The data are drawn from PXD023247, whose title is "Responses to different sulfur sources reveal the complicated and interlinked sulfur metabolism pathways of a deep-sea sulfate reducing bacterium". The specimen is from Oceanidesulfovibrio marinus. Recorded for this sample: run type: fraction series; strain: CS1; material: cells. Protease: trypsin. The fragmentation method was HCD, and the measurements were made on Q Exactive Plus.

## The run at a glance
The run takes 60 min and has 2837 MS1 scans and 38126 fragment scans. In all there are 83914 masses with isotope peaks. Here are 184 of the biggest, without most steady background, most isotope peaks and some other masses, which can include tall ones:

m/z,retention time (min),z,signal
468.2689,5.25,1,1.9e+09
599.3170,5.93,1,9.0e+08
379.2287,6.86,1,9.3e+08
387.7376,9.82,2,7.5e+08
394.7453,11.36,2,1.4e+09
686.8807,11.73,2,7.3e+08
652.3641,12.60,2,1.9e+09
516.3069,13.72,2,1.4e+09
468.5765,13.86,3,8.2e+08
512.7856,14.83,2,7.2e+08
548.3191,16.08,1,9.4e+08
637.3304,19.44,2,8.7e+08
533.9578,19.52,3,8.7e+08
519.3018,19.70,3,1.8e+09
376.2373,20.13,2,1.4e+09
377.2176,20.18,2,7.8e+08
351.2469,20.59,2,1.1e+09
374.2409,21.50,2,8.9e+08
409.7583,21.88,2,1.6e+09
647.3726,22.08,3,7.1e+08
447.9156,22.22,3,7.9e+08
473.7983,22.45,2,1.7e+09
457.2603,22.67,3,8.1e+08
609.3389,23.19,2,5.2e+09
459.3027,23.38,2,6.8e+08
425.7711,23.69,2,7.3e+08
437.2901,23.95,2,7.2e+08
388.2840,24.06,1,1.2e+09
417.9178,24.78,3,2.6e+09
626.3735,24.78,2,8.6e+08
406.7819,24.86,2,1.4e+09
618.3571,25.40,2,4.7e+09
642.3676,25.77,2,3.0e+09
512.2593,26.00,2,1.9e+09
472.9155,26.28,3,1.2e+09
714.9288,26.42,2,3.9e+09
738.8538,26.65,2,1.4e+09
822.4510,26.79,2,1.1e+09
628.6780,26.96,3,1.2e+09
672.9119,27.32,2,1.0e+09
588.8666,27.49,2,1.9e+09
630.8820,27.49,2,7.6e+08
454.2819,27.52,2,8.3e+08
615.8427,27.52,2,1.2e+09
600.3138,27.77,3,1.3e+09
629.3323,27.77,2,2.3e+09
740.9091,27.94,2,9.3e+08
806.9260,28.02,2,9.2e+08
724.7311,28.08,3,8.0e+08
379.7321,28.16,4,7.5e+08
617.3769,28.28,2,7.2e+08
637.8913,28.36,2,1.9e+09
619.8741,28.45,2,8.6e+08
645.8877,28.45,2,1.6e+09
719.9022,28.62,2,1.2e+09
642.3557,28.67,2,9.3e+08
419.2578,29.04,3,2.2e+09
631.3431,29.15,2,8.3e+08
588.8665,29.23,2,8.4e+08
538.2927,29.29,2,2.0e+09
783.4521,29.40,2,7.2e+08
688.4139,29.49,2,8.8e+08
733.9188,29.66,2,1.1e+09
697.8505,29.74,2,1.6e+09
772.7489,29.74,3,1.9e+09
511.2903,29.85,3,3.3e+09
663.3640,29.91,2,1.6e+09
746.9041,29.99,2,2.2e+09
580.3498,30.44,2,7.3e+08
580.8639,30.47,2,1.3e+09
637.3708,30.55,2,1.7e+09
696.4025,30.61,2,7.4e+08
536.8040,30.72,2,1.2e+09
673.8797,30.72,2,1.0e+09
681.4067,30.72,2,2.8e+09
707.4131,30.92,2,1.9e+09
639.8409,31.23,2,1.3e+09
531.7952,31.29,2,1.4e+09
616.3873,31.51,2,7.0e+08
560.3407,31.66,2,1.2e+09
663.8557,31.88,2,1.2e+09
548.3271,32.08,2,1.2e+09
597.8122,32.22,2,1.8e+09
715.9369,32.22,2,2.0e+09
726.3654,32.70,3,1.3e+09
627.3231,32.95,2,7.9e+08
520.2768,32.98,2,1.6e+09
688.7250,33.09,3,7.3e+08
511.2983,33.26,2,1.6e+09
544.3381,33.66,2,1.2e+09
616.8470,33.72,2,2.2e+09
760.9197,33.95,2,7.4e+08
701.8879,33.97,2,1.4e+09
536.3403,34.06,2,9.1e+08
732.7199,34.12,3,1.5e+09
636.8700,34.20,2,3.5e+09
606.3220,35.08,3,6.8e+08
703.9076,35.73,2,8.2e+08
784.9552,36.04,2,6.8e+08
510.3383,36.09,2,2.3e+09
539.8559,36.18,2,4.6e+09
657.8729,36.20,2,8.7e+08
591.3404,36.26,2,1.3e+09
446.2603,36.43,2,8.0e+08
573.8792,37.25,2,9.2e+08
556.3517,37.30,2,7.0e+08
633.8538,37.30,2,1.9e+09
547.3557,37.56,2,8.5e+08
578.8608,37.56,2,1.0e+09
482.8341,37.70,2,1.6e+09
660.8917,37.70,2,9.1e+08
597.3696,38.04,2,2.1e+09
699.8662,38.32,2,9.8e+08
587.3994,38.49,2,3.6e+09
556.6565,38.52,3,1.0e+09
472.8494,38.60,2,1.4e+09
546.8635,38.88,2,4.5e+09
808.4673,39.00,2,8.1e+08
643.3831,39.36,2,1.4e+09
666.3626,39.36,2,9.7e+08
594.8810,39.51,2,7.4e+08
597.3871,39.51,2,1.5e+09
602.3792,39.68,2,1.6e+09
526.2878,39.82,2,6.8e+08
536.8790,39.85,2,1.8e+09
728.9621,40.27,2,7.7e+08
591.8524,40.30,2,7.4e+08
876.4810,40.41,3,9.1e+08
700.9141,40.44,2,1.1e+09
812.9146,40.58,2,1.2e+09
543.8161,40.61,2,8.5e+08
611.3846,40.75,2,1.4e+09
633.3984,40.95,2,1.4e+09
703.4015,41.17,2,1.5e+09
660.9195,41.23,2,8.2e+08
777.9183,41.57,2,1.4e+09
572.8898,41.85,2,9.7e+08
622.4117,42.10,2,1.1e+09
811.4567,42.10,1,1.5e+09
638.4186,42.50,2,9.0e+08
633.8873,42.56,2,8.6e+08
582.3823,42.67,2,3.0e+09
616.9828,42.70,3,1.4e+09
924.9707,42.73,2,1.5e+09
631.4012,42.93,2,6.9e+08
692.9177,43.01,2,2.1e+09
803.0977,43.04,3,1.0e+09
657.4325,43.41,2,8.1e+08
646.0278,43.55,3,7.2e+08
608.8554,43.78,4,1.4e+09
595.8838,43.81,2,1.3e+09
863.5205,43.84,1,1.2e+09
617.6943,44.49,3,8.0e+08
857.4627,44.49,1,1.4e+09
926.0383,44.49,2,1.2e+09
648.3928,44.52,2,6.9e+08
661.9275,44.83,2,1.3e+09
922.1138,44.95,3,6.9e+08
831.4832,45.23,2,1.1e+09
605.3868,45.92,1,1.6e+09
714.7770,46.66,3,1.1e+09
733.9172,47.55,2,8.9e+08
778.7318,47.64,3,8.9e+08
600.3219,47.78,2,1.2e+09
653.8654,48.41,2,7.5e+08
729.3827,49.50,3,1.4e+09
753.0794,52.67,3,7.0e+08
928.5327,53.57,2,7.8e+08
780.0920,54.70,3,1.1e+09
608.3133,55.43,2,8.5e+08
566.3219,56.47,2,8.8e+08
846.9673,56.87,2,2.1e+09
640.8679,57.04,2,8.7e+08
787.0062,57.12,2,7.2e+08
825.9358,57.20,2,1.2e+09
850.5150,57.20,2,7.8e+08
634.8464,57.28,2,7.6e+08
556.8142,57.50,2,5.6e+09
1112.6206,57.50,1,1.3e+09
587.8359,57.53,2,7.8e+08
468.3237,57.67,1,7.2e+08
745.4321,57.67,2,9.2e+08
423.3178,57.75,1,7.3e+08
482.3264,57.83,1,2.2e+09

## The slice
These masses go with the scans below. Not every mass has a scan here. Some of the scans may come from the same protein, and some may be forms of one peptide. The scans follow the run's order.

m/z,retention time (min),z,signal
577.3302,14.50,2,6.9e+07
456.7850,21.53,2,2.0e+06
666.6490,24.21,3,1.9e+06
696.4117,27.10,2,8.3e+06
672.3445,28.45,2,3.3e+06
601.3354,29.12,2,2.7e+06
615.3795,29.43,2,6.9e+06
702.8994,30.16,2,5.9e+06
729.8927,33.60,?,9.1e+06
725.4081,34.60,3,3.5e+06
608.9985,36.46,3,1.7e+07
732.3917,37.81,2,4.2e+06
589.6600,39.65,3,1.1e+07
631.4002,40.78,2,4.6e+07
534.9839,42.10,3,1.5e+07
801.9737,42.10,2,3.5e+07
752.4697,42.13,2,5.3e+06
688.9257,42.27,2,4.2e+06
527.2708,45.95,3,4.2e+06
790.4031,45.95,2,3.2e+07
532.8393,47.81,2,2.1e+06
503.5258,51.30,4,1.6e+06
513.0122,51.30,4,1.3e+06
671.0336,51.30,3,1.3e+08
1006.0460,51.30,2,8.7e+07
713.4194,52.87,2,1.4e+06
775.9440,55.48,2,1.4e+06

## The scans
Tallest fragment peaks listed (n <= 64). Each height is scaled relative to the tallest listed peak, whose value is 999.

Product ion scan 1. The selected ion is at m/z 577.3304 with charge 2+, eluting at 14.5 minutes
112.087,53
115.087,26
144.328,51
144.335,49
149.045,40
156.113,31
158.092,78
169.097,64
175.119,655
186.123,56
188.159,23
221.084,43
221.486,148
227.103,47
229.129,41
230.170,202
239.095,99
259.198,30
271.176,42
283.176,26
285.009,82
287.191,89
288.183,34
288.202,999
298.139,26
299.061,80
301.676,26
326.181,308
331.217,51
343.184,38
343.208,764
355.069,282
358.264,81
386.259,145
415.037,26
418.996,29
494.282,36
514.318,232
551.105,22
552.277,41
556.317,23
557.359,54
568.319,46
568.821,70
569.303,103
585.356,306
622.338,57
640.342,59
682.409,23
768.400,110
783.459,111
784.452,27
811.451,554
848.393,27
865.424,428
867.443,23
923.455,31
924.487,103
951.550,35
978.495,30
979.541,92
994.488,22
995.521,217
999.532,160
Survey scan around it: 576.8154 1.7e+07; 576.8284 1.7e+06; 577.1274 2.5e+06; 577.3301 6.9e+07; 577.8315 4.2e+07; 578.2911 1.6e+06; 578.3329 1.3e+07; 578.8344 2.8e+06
Fragment assignments: 175.12: y1 | 343.21: y3 | 569.30: y5 | 640.34: y6 | 768.40: y7 | 287.19: b1 | 386.26: b2 | 514.32: b3 | 585.36: b4 | 682.41: b5 | 811.45: b6 | 979.54: b8 | 158.09: y1-NH3 | 229.13: y2-NH3 | 326.18: y3-NH3 | 552.28: y5-NH3 | 259.20: a1 | 358.26: a2 | 557.36: a4 | 783.46: a6 | 951.55: a8 | 568.32: p-H2O++ | 568.82: p-NH3++ | 169.10: internal AP | 227.10: internal PE | 298.14: internal APE | 112.09: immonium R-NH3 | 230.17: whole tag
Putative IDs: {"(tmt)-GVQAPEPAR": "very strong"}
Source protein: Tetratricopeptide repeat protein (E8L03_04460, A0ABX6NC98)

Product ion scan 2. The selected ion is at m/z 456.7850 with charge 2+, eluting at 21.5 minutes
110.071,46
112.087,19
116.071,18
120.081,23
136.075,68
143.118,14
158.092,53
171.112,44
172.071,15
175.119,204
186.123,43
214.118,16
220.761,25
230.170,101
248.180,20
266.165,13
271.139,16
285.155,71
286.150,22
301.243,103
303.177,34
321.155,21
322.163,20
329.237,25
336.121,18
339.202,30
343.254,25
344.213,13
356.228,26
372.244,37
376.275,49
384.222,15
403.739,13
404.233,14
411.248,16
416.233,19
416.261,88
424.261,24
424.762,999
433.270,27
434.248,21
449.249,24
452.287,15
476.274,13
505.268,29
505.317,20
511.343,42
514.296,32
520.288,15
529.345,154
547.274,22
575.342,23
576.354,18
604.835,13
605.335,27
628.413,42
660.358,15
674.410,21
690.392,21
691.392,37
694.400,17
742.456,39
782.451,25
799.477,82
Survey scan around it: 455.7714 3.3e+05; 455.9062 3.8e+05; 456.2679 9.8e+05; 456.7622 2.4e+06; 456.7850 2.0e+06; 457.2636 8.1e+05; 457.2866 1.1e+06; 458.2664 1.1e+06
Fragment assignments: 175.12: y1 | 303.18: y2 | 416.26: y3 | 529.35: y4 | 628.41: y5 | 742.46: y6 | 799.48: y7 | 171.11: b2 | 285.16: b3 | 384.22: b4 | 158.09: y1-NH3 | 286.15: y2-NH3 | 782.45: y7-NH3 | 143.12: a2 | 356.23: a4 | 271.14: internal GNV | 112.09: immonium R-NH3
Putative IDs: {"LGNVLIQR": "very strong"}
Source protein: Right handed beta helix domain-containing protein (DQK91_16330, A0A6P1ZEC2)

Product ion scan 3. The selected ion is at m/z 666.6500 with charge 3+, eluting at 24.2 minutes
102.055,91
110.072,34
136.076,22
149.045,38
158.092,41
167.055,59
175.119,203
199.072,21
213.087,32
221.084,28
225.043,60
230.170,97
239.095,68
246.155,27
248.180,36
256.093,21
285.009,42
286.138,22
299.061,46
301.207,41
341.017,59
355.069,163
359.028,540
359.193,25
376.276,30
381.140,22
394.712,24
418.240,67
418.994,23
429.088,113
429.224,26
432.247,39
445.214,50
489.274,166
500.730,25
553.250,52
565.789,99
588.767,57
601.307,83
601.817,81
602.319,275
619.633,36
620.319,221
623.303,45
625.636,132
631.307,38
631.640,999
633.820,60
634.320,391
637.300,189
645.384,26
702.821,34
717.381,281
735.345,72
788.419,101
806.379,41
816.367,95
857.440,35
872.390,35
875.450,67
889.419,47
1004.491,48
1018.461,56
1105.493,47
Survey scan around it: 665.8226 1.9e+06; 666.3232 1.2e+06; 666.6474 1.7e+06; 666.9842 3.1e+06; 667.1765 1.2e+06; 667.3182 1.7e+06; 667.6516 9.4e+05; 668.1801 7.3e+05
Fragment assignments: -
Putative IDs: unassigned

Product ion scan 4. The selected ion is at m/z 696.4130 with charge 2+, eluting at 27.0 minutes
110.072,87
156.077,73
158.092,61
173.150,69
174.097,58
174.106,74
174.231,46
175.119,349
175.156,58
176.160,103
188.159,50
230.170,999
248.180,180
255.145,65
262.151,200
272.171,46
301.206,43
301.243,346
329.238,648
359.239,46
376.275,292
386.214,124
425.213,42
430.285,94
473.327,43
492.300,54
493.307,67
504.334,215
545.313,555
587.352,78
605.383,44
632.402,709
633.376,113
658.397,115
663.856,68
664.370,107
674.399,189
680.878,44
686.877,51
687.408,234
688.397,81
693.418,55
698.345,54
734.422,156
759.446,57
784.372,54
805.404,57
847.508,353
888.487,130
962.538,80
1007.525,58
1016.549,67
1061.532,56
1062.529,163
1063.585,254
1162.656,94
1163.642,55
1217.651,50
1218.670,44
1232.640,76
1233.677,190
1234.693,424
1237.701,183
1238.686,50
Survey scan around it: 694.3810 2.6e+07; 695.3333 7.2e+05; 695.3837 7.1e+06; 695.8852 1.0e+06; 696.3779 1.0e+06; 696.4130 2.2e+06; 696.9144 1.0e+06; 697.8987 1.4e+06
Fragment assignments: 376.28: y1 | 504.33: y2 | 633.38: y3 | 734.42: y4 | 847.51: y5 | 962.54: y6 | 1063.59: y7 | 329.24: b1 | 430.29: b2 | 545.31: b3 | 658.40: b4 | 759.45: b5 | 888.49: b6 | 1016.55: b7 | 301.24: a1 | 687.41: p-H2O++ | 230.17: whole tag
Putative IDs: {"(tmt)-VTDLTEQK(tmt)": "very strong"}
Source protein: histidine kinase (E8L03_14565, A0ABX6NKB1)

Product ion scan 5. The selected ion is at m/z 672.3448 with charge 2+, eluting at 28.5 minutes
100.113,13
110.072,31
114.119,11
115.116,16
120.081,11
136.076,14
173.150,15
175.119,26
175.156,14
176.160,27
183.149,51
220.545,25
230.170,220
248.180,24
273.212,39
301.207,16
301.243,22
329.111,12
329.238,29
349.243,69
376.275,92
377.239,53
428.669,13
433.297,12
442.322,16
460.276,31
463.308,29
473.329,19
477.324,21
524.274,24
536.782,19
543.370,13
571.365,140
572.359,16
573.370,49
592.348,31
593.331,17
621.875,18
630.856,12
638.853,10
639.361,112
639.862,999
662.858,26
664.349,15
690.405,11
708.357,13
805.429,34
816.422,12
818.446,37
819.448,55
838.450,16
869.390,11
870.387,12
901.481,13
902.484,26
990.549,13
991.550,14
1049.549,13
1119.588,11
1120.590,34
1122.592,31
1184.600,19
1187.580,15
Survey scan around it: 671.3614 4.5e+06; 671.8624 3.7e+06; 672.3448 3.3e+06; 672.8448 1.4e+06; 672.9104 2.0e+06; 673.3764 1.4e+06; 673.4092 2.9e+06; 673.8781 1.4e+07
Fragment assignments: -
Putative IDs: no reliable match

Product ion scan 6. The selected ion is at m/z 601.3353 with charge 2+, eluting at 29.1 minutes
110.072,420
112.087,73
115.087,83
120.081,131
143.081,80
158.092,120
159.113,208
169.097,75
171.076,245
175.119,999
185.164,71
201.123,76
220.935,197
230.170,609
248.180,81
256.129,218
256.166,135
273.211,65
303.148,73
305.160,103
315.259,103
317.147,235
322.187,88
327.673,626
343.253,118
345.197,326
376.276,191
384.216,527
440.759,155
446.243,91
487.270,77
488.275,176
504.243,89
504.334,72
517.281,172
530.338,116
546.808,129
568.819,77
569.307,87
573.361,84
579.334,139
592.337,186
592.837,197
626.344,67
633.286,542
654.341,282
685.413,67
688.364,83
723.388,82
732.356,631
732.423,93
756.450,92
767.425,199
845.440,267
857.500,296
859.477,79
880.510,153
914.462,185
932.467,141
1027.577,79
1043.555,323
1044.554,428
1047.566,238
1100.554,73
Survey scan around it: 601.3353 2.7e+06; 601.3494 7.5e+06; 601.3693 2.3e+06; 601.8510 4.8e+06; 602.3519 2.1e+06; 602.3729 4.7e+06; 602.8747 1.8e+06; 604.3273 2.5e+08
Fragment assignments: 175.12: y1 | 343.25: b1 | 767.43: b4 | 880.51: b5 | 158.09: y1-NH3 | 315.26: a1 | 592.34: p-H2O++ | 112.09: immonium R-NH3 | 120.08: immonium F | 230.17: whole tag | 592.84: p-H2O++ 13C
Putative IDs: {"(tmt)-LFNYLM(ox)R": "weak"}
Source protein: Ammonia monooxygenase (DQK91_16070, A0A6P1ZCR6), if the peptide is right
Probable second peptide in the scan: (tmt)-DTAHLLFR, 2+, precursor 601.35. Ions: 322.19: y2 | 446.24: b2 | 517.28: b3 | 654.34: b4 | 685.41: y5 | 756.45: y6 | 857.50: y7 | 1027.58: b7

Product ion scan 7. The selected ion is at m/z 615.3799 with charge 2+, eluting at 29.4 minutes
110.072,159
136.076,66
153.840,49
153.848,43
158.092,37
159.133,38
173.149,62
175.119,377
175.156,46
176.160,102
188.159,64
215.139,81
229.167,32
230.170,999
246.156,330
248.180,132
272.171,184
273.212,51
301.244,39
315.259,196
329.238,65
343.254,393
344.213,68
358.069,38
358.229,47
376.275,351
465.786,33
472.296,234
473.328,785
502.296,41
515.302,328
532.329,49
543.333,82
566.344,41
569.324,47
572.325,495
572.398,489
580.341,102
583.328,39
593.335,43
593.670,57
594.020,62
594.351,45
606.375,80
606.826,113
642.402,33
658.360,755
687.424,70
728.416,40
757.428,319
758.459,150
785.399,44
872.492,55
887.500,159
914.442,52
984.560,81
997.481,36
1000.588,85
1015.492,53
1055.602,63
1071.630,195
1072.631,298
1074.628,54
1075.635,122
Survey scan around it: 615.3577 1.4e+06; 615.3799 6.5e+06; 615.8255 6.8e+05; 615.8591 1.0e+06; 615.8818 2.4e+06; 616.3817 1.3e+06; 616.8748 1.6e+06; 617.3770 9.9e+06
Fragment assignments: 376.28: y1 | 473.33: y2 | 572.40: y3 | 687.42: y4 | 344.21: y4++ | 758.46: y5 | 887.50: y6 | 343.25: b1 | 472.30: b2 | 543.33: b3 | 658.36: b4 | 757.43: b5 | 315.26: a1 | 606.38: p-H2O++ | 230.17: whole tag
Putative IDs: {"(tmt)-LEADVPK(tmt)": "very strong"}
Source protein: histidine kinase (DQK91_01550, A0A6P1ZLH8)

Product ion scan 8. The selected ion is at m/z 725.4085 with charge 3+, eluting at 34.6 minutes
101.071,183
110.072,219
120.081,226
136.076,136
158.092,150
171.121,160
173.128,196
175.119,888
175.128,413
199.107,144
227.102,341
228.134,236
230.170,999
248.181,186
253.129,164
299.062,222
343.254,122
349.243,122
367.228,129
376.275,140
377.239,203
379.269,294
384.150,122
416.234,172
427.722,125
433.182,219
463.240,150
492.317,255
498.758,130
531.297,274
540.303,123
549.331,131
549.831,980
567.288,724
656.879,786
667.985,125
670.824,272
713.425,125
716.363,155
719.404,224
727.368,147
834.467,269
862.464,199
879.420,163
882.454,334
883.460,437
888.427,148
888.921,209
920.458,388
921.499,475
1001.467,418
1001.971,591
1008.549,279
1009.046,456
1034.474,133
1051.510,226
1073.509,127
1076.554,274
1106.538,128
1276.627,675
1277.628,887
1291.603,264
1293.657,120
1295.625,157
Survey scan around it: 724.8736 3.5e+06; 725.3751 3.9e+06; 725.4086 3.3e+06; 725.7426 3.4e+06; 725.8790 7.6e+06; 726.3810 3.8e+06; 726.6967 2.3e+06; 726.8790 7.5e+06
Fragment assignments: 175.12: y1 | 862.46: y8 | 1076.55: y10 | 379.27: b3++ | 492.32: b5++ | 549.83: b6++ | 656.88: b8++ | 713.43: b9++ | 158.09: y1-NH3 | 719.40: p-H2O+++ | 230.17: whole tag
Putative IDs: {"(tmt)-GLK(tmt)PEDVDISESALSR": "moderate"}
Source protein: Lon protease (lon, A0A6P1ZFG2), if the peptide is right

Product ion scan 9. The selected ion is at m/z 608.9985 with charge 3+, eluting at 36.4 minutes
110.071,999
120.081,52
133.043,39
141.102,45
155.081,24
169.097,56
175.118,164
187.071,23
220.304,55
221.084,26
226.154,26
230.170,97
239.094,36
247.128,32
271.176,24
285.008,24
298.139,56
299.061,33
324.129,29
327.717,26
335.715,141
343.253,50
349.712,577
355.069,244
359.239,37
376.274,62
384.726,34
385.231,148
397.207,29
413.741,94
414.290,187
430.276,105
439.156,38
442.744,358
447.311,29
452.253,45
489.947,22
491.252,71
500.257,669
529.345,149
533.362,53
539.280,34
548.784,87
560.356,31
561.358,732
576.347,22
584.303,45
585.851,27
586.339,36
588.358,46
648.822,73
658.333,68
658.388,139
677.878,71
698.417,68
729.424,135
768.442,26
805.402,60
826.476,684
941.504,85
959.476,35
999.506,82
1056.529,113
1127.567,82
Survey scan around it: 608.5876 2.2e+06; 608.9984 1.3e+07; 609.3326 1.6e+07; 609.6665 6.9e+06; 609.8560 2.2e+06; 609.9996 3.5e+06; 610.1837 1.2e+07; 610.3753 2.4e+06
Fragment assignments: 175.12: y1 | 359.24: y3 | 430.28: y4 | 529.35: y5 | 658.39: y6 | 729.42: y7 | 826.48: y8 | 413.74: y8++ | 941.50: y9 | 1056.53: y10 | 1127.57: y11 | 343.25: b1 | 414.29: b2 | 561.36: b3 | 698.42: b4 | 349.71: b4++ | 385.23: b5++ | 442.74: b6++ | 999.51: b7 | 500.26: b7++ | 548.78: b8++ | 584.30: b9++ | 648.82: b10++ | 271.18: y2-NH3 | 491.25: b7-H2O++ | 533.36: a3 | 141.10: internal PA-CO | 169.10: internal PA | 187.07: internal AD | 298.14: internal PAE | 324.13: internal HAD | 397.21: internal PAEV | 439.16: internal HADD | 539.28: internal PAEVAA | 110.07: immonium H | 120.08: immonium F | 230.17: whole tag
Putative IDs: {"(tmt)-IAFHADDPAEVAAIR": "very strong"}
Source protein: HD domain-containing protein (E8L03_19760, A0ABX6NK21)

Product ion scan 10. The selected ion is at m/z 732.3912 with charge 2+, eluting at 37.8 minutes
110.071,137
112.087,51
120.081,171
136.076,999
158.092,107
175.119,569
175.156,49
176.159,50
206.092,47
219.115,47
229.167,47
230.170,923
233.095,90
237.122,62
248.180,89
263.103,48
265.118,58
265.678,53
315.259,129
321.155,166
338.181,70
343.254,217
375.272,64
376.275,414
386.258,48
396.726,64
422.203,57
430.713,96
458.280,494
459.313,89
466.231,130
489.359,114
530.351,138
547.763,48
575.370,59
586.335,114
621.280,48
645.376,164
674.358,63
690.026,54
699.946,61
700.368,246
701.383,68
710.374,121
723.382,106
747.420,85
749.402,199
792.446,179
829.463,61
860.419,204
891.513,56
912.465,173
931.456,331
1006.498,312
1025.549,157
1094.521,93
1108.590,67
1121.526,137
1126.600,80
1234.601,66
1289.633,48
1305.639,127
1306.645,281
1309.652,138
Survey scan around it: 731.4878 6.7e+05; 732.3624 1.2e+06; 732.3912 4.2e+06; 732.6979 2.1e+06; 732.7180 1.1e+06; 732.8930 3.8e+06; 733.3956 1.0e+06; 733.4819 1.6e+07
Fragment assignments: 175.12: y1 | 338.18: y2 | 1006.50: y7 | 1121.53: y8 | 343.25: b1 | 458.28: b2 | 586.34: b3 | 749.40: b4 | 912.47: b5 | 1025.55: b6 | 1126.60: b7 | 158.09: y1-NH3 | 321.16: y2-NH3 | 422.20: y3-NH3 | 1108.59: b7-H2O | 315.26: a1 | 723.38: p-H2O++ | 237.12: internal TY-CO | 265.12: internal TY | 112.09: immonium R-NH3 | 136.08: immonium Y | 230.17: whole tag
Putative IDs: {"(tmt)-LDQYYLTYR": "very strong"}
Source protein: histidine kinase (E8L03_14565, A0ABX6NKB1)

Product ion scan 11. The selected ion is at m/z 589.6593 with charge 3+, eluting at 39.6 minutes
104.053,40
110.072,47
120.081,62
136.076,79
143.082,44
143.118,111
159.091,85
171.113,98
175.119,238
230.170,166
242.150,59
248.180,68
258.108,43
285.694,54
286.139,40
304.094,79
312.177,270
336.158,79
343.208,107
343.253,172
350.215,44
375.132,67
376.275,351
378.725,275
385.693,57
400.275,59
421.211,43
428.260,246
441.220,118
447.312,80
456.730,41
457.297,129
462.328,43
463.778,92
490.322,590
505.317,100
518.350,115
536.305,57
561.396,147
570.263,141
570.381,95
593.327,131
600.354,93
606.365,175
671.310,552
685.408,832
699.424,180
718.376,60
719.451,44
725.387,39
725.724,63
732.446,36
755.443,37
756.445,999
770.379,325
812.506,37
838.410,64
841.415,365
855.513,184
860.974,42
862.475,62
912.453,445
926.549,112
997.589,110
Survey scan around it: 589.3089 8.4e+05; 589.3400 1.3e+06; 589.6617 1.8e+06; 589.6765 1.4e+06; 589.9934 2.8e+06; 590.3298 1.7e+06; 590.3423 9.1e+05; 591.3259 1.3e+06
Fragment assignments: 175.12: y1 | 312.18: y2 | 441.22: y3 | 570.26: y4 | 671.31: y5 | 336.16: y5++ | 770.38: y6 | 385.69: y6++ | 841.42: y7 | 421.21: y7++ | 912.45: y8 | 456.73: y8++ | 400.28: b2 | 457.30: b3 | 570.38: b4 | 685.41: b5 | 756.45: b6 | 855.51: b7 | 926.55: b8 | 997.59: b9 | 143.08: internal AA | 143.12: internal LG-CO | 171.11: internal LG | 242.15: internal AVA | 286.14: internal GLD | 110.07: immonium H | 230.17: whole tag
Putative IDs: {"(tmt)-GLGLDAVAAVTEEHR": "very strong"}
Source protein: HD domain-containing protein (E8L03_19760, A0ABX6NK21)

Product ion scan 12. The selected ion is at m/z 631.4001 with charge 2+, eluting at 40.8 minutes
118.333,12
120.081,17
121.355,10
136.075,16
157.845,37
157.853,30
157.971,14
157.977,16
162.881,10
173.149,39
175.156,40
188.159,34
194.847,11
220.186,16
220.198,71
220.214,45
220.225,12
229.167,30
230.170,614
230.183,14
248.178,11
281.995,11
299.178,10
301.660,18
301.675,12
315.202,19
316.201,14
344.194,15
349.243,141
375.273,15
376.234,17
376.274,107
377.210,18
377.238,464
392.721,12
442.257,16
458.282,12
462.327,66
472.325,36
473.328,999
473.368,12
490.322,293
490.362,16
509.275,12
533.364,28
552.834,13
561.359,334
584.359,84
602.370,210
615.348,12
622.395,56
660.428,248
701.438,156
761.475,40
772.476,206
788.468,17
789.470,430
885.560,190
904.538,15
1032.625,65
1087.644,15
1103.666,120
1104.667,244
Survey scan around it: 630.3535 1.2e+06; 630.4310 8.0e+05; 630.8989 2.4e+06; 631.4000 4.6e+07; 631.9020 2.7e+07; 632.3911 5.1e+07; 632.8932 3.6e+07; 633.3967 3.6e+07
Fragment assignments: 376.27: y1 | 473.33: y2 | 602.37: y3 | 701.44: y4 | 772.48: y5 | 885.56: y6 | 377.24: b1 | 490.32: b2 | 561.36: b3 | 660.43: b4 | 789.47: b5 | 584.36: y3-H2O | 349.24: a1 | 462.33: a2 | 533.36: a3 | 761.48: a5 | 622.40: p-H2O++ | 120.08: immonium F | 230.17: whole tag
Putative IDs: {"(tmt)-FLAVEPK(tmt)": "very strong"}
Source protein: histidine kinase (E8L03_14565, A0ABX6NKB1)

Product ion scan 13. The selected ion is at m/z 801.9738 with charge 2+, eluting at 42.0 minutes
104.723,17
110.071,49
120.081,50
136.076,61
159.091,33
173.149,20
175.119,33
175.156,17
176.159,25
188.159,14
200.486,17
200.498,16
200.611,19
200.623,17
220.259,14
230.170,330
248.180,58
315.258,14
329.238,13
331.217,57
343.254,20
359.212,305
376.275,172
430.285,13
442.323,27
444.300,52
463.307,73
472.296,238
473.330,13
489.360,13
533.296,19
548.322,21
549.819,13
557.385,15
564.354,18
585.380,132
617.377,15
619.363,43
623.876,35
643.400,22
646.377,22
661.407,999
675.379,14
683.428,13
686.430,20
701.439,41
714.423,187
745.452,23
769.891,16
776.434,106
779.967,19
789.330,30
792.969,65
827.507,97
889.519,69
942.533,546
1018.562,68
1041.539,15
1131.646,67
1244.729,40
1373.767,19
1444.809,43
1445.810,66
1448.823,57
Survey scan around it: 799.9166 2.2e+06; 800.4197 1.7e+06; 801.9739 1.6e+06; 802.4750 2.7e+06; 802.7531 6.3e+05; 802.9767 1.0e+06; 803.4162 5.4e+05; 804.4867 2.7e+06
Fragment assignments: 376.28: y1 | 463.31: y2 | 564.35: y3 | 661.41: y4 | 776.43: y5 | 889.52: y6 | 1018.56: y7 | 1131.65: y8 | 1244.73: y9 | 359.21: b1 | 472.30: b2 | 585.38: b3 | 714.42: b4 | 827.51: b5 | 942.53: b6 | 643.40: y4-H2O | 331.22: a1 | 444.30: a2 | 557.39: a3 | 686.43: a4 | 792.97: p-H2O++ | 230.17: whole tag
Putative IDs: {"(tmt)-EILELDPTSK(tmt)": "very strong"}
Source protein: Tetratricopeptide repeat protein (E8L03_04460, A0ABX6NC98)

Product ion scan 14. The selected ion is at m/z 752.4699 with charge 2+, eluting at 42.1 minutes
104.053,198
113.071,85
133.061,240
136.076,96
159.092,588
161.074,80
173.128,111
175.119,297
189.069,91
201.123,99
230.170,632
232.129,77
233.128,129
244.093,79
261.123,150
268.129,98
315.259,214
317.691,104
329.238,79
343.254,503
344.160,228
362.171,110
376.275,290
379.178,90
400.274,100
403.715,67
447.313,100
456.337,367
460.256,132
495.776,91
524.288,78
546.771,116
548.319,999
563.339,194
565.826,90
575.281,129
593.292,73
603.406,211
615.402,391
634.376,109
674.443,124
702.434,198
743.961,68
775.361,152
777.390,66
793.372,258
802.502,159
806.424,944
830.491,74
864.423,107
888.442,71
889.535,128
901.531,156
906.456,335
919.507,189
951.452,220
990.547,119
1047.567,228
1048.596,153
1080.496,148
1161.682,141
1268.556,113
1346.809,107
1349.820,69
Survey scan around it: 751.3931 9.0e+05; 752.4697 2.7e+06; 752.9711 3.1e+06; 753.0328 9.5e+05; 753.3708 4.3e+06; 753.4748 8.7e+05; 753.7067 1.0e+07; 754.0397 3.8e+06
Fragment assignments: 376.28: y1 | 447.31: y2 | 615.40: y4 | 702.43: y5 | 830.49: y6 | 901.53: y7 | 1048.60: y8 | 1161.68: y9 | 343.25: b1 | 456.34: b2 | 603.41: b3 | 674.44: b4 | 802.50: b5 | 889.54: b6 | 315.26: a1 | 743.96: p-NH3++ | 460.26: internal LFAQ | 230.17: whole tag
Putative IDs: {"(tmt)-ILFAQSPAAK(tmt)": "very strong"}
Source protein: Twin-arginine translocation pathway signal protein (E8L03_08860, A0ABX6NEK2)

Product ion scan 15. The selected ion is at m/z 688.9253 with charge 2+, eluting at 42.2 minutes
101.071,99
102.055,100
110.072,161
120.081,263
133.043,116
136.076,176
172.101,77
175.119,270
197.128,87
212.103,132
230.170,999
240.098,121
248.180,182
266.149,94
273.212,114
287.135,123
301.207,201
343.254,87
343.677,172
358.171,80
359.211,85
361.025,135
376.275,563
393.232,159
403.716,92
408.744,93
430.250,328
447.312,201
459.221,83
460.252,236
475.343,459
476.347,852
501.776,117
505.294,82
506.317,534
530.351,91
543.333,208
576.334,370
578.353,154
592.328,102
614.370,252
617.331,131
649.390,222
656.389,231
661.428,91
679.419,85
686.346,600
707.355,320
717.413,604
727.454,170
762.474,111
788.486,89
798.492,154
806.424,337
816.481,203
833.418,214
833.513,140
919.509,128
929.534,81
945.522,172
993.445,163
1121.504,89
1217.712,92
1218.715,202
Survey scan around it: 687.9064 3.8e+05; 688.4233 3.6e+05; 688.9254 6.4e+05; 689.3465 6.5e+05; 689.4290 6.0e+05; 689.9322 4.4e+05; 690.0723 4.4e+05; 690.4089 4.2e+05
Fragment assignments: 376.28: y1 | 447.31: y2 | 578.35: y3 | 649.39: y4 | 762.47: y5 | 833.51: y6 | 301.21: b1 | 430.25: b2 | 543.33: b3 | 614.37: b4 | 727.45: b5 | 798.49: b6 | 929.53: b7 | 816.48: y6-NH3 | 408.74: y6-NH3++ | 273.21: a1 | 679.42: p-H2O++ | 102.06: immonium E | 230.17: whole tag
Putative IDs: {"(tmt)-AEIALAMAK(tmt) with an M+1 precursor": "very strong"}
Source protein: histidine kinase (E8L03_14565, A0ABX6NKB1)

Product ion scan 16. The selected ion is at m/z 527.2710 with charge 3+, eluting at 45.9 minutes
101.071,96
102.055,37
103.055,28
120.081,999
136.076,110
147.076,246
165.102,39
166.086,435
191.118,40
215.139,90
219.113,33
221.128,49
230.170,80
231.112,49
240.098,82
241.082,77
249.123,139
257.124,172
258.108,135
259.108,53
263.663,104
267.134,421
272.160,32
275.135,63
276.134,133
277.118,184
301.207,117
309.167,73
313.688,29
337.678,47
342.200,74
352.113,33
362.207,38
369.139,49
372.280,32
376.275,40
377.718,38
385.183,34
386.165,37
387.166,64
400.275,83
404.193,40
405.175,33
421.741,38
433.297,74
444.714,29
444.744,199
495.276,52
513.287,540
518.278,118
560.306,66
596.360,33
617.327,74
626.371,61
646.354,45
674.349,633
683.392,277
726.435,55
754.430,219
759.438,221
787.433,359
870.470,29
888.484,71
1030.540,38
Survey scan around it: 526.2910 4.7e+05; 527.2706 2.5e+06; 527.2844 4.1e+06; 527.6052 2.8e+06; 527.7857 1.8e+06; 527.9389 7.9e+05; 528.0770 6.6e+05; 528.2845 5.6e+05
Fragment assignments: 147.08: y1 | 275.14: y2 | 301.21: b1 | 513.29: b3 | 626.37: b4 | 683.39: b5 | 754.43: b6 | 1030.54: b8 | 257.12: y2-H2O | 258.11: y2-NH3 | 385.18: y3-H2O | 386.17: y3-NH3 | 495.28: b3-H2O | 726.44: a6 | 276.13: internal GAF | 387.17: internal EFQ-H2O | 404.19: internal FQQ | 405.18: internal EFQ | 101.07: immonium Q | 102.06: immonium E | 120.08: immonium F | 230.17: whole tag
Putative IDs: {"(tmt)-APDIGAFEFQQQ": "very strong"}
Source protein: Right handed beta helix domain-containing protein (DQK91_16330, A0A6P1ZEC2)

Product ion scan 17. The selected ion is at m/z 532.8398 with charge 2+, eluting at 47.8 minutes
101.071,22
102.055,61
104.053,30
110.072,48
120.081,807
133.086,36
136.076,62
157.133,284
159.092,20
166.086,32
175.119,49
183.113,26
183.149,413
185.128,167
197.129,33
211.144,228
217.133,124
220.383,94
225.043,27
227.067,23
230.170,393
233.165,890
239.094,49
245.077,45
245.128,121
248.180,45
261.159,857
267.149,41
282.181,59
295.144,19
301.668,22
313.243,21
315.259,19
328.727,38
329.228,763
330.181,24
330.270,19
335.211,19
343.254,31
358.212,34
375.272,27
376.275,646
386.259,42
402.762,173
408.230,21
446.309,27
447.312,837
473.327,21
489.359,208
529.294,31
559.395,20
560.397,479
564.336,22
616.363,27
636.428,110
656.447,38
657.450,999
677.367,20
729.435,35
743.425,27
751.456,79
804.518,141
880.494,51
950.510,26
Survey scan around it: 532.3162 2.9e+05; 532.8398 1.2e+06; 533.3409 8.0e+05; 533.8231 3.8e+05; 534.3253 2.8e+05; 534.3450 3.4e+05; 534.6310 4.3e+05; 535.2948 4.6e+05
Fragment assignments: 376.28: y1 | 447.31: y2 | 560.40: y3 | 657.45: y4 | 329.23: y4++ | 804.52: y5 | 402.76: y5++ | 261.16: b2 | 408.23: b3 | 233.17: a2 | 157.13: internal LA-CO | 183.15: internal PL-CO | 185.13: internal LA | 211.14: internal PL | 217.13: internal FP-CO | 245.13: internal FP | 267.15: internal FF-CO | 282.18: internal PLA | 295.14: internal FF | 358.21: internal FPL | 120.08: immonium F | 230.17: whole tag
Putative IDs: {"IFFPLAK(tmt)": "strong"}
Source protein: Tetratricopeptide repeat protein (E8L03_04460, A0ABX6NC98)

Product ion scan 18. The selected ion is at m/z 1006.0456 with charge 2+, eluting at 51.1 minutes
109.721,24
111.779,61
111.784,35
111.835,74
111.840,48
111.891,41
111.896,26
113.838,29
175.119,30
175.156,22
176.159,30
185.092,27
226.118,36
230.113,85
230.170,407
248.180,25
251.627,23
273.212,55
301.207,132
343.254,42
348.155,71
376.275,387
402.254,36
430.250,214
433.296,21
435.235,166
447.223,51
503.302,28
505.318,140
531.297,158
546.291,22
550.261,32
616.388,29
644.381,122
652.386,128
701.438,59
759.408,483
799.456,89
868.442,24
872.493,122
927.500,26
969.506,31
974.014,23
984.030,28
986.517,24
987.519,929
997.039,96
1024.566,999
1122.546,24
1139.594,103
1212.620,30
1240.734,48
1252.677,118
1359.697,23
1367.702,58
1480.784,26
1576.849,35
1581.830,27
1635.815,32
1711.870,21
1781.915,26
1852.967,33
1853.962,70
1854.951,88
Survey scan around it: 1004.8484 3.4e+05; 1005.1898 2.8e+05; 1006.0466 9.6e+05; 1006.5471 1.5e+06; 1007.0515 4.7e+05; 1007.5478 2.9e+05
Fragment assignments: 376.28: y1 | 505.32: y2 | 652.39: y3 | 799.46: y4 | 1024.57: y6 | 1139.59: y7 | 1252.68: y8 | 1367.70: y9 | 1480.78: y10 | 1581.83: y11 | 301.21: b1 | 430.25: b2 | 531.30: b3 | 644.38: b4 | 759.41: b5 | 872.49: b6 | 987.52: b7 | 1212.62: b9 | 1359.70: b10 | 1635.82: b12 | 969.51: b7-H2O | 273.21: a1 | 402.25: a2 | 503.30: a3 | 616.39: a4 | 997.04: p-H2O++ | 226.12: internal PQ | 230.17: whole tag
Putative IDs: {"(tmt)-AETLDIDPQFFEK(tmt)": "very strong"}
Source protein: Lon protease (lon, A0A6P1ZFG2)

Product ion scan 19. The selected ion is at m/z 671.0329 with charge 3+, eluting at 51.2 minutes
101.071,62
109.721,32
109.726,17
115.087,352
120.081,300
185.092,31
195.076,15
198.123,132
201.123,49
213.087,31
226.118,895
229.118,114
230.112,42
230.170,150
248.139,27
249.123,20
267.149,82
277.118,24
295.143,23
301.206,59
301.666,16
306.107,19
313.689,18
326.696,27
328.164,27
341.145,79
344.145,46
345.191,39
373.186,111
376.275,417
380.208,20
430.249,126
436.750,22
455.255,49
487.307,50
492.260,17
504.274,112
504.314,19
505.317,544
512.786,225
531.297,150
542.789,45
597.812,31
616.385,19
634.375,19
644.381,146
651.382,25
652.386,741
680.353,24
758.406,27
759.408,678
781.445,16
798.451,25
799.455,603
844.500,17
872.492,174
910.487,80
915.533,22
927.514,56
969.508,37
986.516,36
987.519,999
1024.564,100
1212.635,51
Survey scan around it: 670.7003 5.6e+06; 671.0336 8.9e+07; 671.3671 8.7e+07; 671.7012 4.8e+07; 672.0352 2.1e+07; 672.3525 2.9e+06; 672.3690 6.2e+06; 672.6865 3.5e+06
The same neutral mass as scan 18, at another charge and at about the same time. The peaks in common include that scan's b6, b7, b9, y1, y2, y3, y4 and y6.
Fragment assignments: 376.28: y1 | 505.32: y2 | 652.39: y3 | 326.70: y3++ | 799.46: y4 | 927.51: y5 | 1024.56: y6 | 512.79: y6++ | 301.21: b1 | 430.25: b2 | 531.30: b3 | 644.38: b4 | 759.41: b5 | 872.49: b6 | 987.52: b7 | 1212.64: b9 | 487.31: y2-H2O | 634.38: y3-H2O | 781.45: y4-H2O | 910.49: y5-NH3 | 455.26: y5-H2O++ | 504.27: y6-NH3++ | 969.51: b7-H2O | 616.39: a4 | 844.50: a6 | 185.09: internal DP-CO | 198.12: internal PQ-CO | 201.12: internal LD-CO | 213.09: internal DP | 226.12: internal PQ | 229.12: internal LD | 249.12: internal FE-CO | 267.15: internal FF-CO | 277.12: internal FE | 295.14: internal FF | 341.15: internal DPQ | 344.15: internal DID | 373.19: internal PQF | 101.07: immonium Q | 120.08: immonium F | 230.17: whole tag
Putative IDs: {"(tmt)-AETLDIDPQFFEK(tmt)": "very strong"}
Source protein: Lon protease (lon, A0A6P1ZFG2)

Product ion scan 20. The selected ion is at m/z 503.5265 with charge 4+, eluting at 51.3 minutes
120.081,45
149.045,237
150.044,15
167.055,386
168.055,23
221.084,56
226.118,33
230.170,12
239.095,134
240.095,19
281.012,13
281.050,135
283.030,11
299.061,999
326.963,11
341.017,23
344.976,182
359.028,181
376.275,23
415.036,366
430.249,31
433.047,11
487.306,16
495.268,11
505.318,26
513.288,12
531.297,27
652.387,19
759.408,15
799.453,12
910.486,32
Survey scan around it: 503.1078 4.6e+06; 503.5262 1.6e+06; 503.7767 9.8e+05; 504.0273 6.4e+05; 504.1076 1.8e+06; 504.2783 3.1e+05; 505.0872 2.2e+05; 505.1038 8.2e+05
The same neutral mass as scan 19, in a different charge state and at about the same time. The peaks in common include scan 19's b2, b3, b5, y1, y2, y3 and y4.
Fragment assignments: 376.28: y1 | 505.32: y2 | 652.39: y3 | 799.45: y4 | 430.25: b2 | 531.30: b3 | 759.41: b5 | 487.31: y2-H2O | 910.49: y5-NH3 | 513.29: b3-H2O | 120.08: immonium F | 230.17: whole tag
Putative IDs: {"(tmt)-AETLDIDPQFFEK(tmt)": "strong"}
Source protein: Lon protease (lon, A0A6P1ZFG2)

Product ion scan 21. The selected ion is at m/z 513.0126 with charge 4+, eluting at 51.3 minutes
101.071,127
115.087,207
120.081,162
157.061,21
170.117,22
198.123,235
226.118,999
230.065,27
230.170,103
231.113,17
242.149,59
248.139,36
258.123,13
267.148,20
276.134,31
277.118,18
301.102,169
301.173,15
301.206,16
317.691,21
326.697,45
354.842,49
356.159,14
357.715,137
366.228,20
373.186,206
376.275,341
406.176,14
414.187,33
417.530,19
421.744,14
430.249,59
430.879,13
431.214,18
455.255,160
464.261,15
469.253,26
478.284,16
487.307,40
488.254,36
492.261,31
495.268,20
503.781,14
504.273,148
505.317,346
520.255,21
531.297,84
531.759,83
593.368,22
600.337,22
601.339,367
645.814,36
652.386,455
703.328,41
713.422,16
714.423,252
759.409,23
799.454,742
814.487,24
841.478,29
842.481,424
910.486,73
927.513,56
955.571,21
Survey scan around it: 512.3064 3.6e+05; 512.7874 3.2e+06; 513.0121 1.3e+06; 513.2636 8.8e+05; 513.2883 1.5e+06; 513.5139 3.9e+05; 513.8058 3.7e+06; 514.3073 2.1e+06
Compared with scan 20, this peptide measures about 37.94 Da heavier. Recurring here: scan 20's b2, b3, b5, y1, y2, y3 and y4.
Fragment assignments: 376.28: y1 | 505.32: y2 | 652.39: y3 | 326.70: y3++ | 799.45: y4 | 927.51: y5 | 464.26: y5++ | 645.81: y8++ | 703.33: y9++ | 301.21: b1 | 430.25: b2 | 531.30: b3 | 759.41: b5 | 487.31: y2-H2O | 317.69: y3-H2O++ | 910.49: y5-NH3 | 455.26: y5-H2O++ | 503.78: y6-H2O++ | 504.27: y6-NH3++ | 198.12: internal PQ-CO | 226.12: internal PQ | 248.14: internal QF-CO | 276.13: internal QF | 277.12: internal FE | 373.19: internal PQF | 520.26: internal PQFF | 101.07: immonium Q | 120.08: immonium F | 230.17: whole tag
Putative IDs: {"(tmt)-AETLDIDPQFFEK(tmt) + a calcium ion in place of two protons (+37.947 Da) (site open)": "strong"}
Source protein: Lon protease (lon, A0A6P1ZFG2)

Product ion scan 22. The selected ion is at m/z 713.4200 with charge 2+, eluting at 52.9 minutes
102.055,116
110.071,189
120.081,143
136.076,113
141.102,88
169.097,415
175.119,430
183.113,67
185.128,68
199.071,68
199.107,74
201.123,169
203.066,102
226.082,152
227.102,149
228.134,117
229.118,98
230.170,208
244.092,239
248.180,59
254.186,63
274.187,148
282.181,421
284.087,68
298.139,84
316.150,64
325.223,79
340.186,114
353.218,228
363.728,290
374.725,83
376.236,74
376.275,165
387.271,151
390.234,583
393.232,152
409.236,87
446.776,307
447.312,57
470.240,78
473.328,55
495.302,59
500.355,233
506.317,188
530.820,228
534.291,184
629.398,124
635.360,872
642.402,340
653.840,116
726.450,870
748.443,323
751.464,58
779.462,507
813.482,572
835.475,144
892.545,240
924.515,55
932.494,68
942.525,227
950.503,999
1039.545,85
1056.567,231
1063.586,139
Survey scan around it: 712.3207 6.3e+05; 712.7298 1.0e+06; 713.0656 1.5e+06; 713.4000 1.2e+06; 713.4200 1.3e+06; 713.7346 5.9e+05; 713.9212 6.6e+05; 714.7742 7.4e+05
Fragment assignments: 534.29: y5 | 642.40: b4 | 779.46: b5 | 390.23: b5++ | 892.55: b6 | 446.78: b6++ | 495.30: b7++ | 530.82: b8++ | 751.46: a5 | 282.18: internal IPA | 353.22: internal PALA | 110.07: immonium H | 136.08: immonium Y | 230.17: whole tag
Putative IDs: {"(tmt)-ALLDHIPALAY": "strong"}
Source protein: histidine kinase (DQK91_01550, A0A6P1ZLH8)

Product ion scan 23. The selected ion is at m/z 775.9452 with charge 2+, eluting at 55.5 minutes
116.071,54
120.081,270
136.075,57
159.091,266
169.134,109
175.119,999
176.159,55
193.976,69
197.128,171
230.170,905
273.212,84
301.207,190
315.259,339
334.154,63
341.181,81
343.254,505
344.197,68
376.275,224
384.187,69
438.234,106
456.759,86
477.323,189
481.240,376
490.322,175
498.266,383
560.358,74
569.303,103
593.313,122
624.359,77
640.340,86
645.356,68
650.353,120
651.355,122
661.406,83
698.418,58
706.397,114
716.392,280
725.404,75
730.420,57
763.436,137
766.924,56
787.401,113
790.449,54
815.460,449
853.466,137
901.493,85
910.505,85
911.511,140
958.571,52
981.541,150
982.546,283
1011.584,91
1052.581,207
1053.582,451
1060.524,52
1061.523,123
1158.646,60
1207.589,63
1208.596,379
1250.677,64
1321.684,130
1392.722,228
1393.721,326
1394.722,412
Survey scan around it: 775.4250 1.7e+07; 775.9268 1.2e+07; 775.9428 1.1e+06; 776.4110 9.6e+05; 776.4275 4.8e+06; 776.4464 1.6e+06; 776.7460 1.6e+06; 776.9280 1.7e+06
Fragment assignments: 175.12: y1 | 698.42: y6 | 958.57: y8 | 1250.68: y10 | 301.21: b1 | 593.31: b3 | 706.40: b4 | 853.47: b5 | 273.21: a1 | 120.08: immonium F | 136.08: immonium Y | 230.17: whole tag
Putative IDs: {"(tmt)-AYELFPILAER": "very strong"}
Source protein: ABC transporter ATP-binding protein (DQK91_13005, A0A6P1ZEP0)
Probable second peptide in the scan: (tmt)-LFC(cam)LFAAPPER, 2+, precursor 775.43. Ions: 490.32: b2 | 498.27: y4 | 569.30: y5 | 640.34: y6 | 650.35: b3 | 763.44: b4 | 910.51: b5 | 981.54: b6 | 1052.58: b7 | 1060.52: y9 | 1207.59: y10

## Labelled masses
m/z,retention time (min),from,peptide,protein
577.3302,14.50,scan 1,(tmt)-GVQAPEPAR,Tetratricopeptide repeat protein (A0ABX6NC98)
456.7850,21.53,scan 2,LGNVLIQR,Right handed beta helix domain-containing protein (A0A6P1ZEC2)
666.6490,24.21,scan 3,not assigned,-
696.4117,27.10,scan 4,(tmt)-VTDLTEQK(tmt),histidine kinase (A0ABX6NKB1)
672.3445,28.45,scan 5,not assigned,-
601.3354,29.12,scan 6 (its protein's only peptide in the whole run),(tmt)-LFNYLM(ox)R (uncertain),"Ammonia monooxygenase (A0A6P1ZCR6), if the peptide is right (rests on one peptide)"
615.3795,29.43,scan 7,(tmt)-LEADVPK(tmt),histidine kinase (A0A6P1ZLH8)
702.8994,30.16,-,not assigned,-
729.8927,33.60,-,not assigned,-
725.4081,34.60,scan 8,(tmt)-GLK(tmt)PEDVDISESALSR (uncertain),"lon, if the peptide is right"
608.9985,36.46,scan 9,(tmt)-IAFHADDPAEVAAIR,HD domain-containing protein (A0ABX6NK21)
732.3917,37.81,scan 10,(tmt)-LDQYYLTYR,histidine kinase (A0ABX6NKB1)
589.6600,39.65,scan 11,(tmt)-GLGLDAVAAVTEEHR,HD domain-containing protein (A0ABX6NK21)
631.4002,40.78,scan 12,(tmt)-FLAVEPK(tmt),histidine kinase (A0ABX6NKB1)
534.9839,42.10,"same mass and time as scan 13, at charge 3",(tmt)-EILELDPTSK(tmt),Tetratricopeptide repeat protein (A0ABX6NC98)
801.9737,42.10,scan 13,(tmt)-EILELDPTSK(tmt),Tetratricopeptide repeat protein (A0ABX6NC98)
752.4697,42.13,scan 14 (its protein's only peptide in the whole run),(tmt)-ILFAQSPAAK(tmt),Twin-arginine translocation pathway signal protein (A0ABX6NEK2) (rests on one peptide)
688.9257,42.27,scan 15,(tmt)-AEIALAMAK(tmt) with an M+1 precursor,histidine kinase (A0ABX6NKB1)
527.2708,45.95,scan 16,(tmt)-APDIGAFEFQQQ,Right handed beta helix domain-containing protein (A0A6P1ZEC2)
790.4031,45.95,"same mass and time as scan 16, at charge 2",(tmt)-APDIGAFEFQQQ,Right handed beta helix domain-containing protein (A0A6P1ZEC2)
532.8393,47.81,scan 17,IFFPLAK(tmt),Tetratricopeptide repeat protein (A0ABX6NC98)
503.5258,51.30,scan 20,(tmt)-AETLDIDPQFFEK(tmt),lon
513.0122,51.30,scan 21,"(tmt)-AETLDIDPQFFEK(tmt) plus a calcium ion in place of two protons (+37.947 Da), site not determined",lon
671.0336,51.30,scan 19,(tmt)-AETLDIDPQFFEK(tmt),lon
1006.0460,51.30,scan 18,(tmt)-AETLDIDPQFFEK(tmt),lon
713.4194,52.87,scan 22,(tmt)-ALLDHIPALAY,histidine kinase (A0A6P1ZLH8)
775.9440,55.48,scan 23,(tmt)-AYELFPILAER,ABC transporter ATP-binding protein (A0A6P1ZEP0)

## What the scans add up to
- Scans 1, 13 and 17: 3 peptides of Tetratricopeptide repeat protein (E8L03_04460, A0ABX6NC98). These scans cover residues 37-53 and 187-195 of its 313 residues.
- Scans 2 and 16: 2 peptides of Right handed beta helix domain-containing protein (DQK91_16330, A0A6P1ZEC2). These scans cover residues 407-414 and 583-594 of its 594 residues.
- Scans 4, 10, 12 and 15: 4 peptides of histidine kinase (E8L03_14565, A0ABX6NKB1). These scans cover residues 373-381, 450-458, 615-622 and 737-743 of its 872 residues.
- Scans 7 and 22: 2 peptides of histidine kinase (DQK91_01550, A0A6P1ZLH8). These scans cover residues 39-49 and 555-561 of its 694 residues.
- Scans 9 and 11: 2 peptides of HD domain-containing protein (E8L03_19760, A0ABX6NK21). These scans cover residues 297-311 and 350-364 of its 411 residues.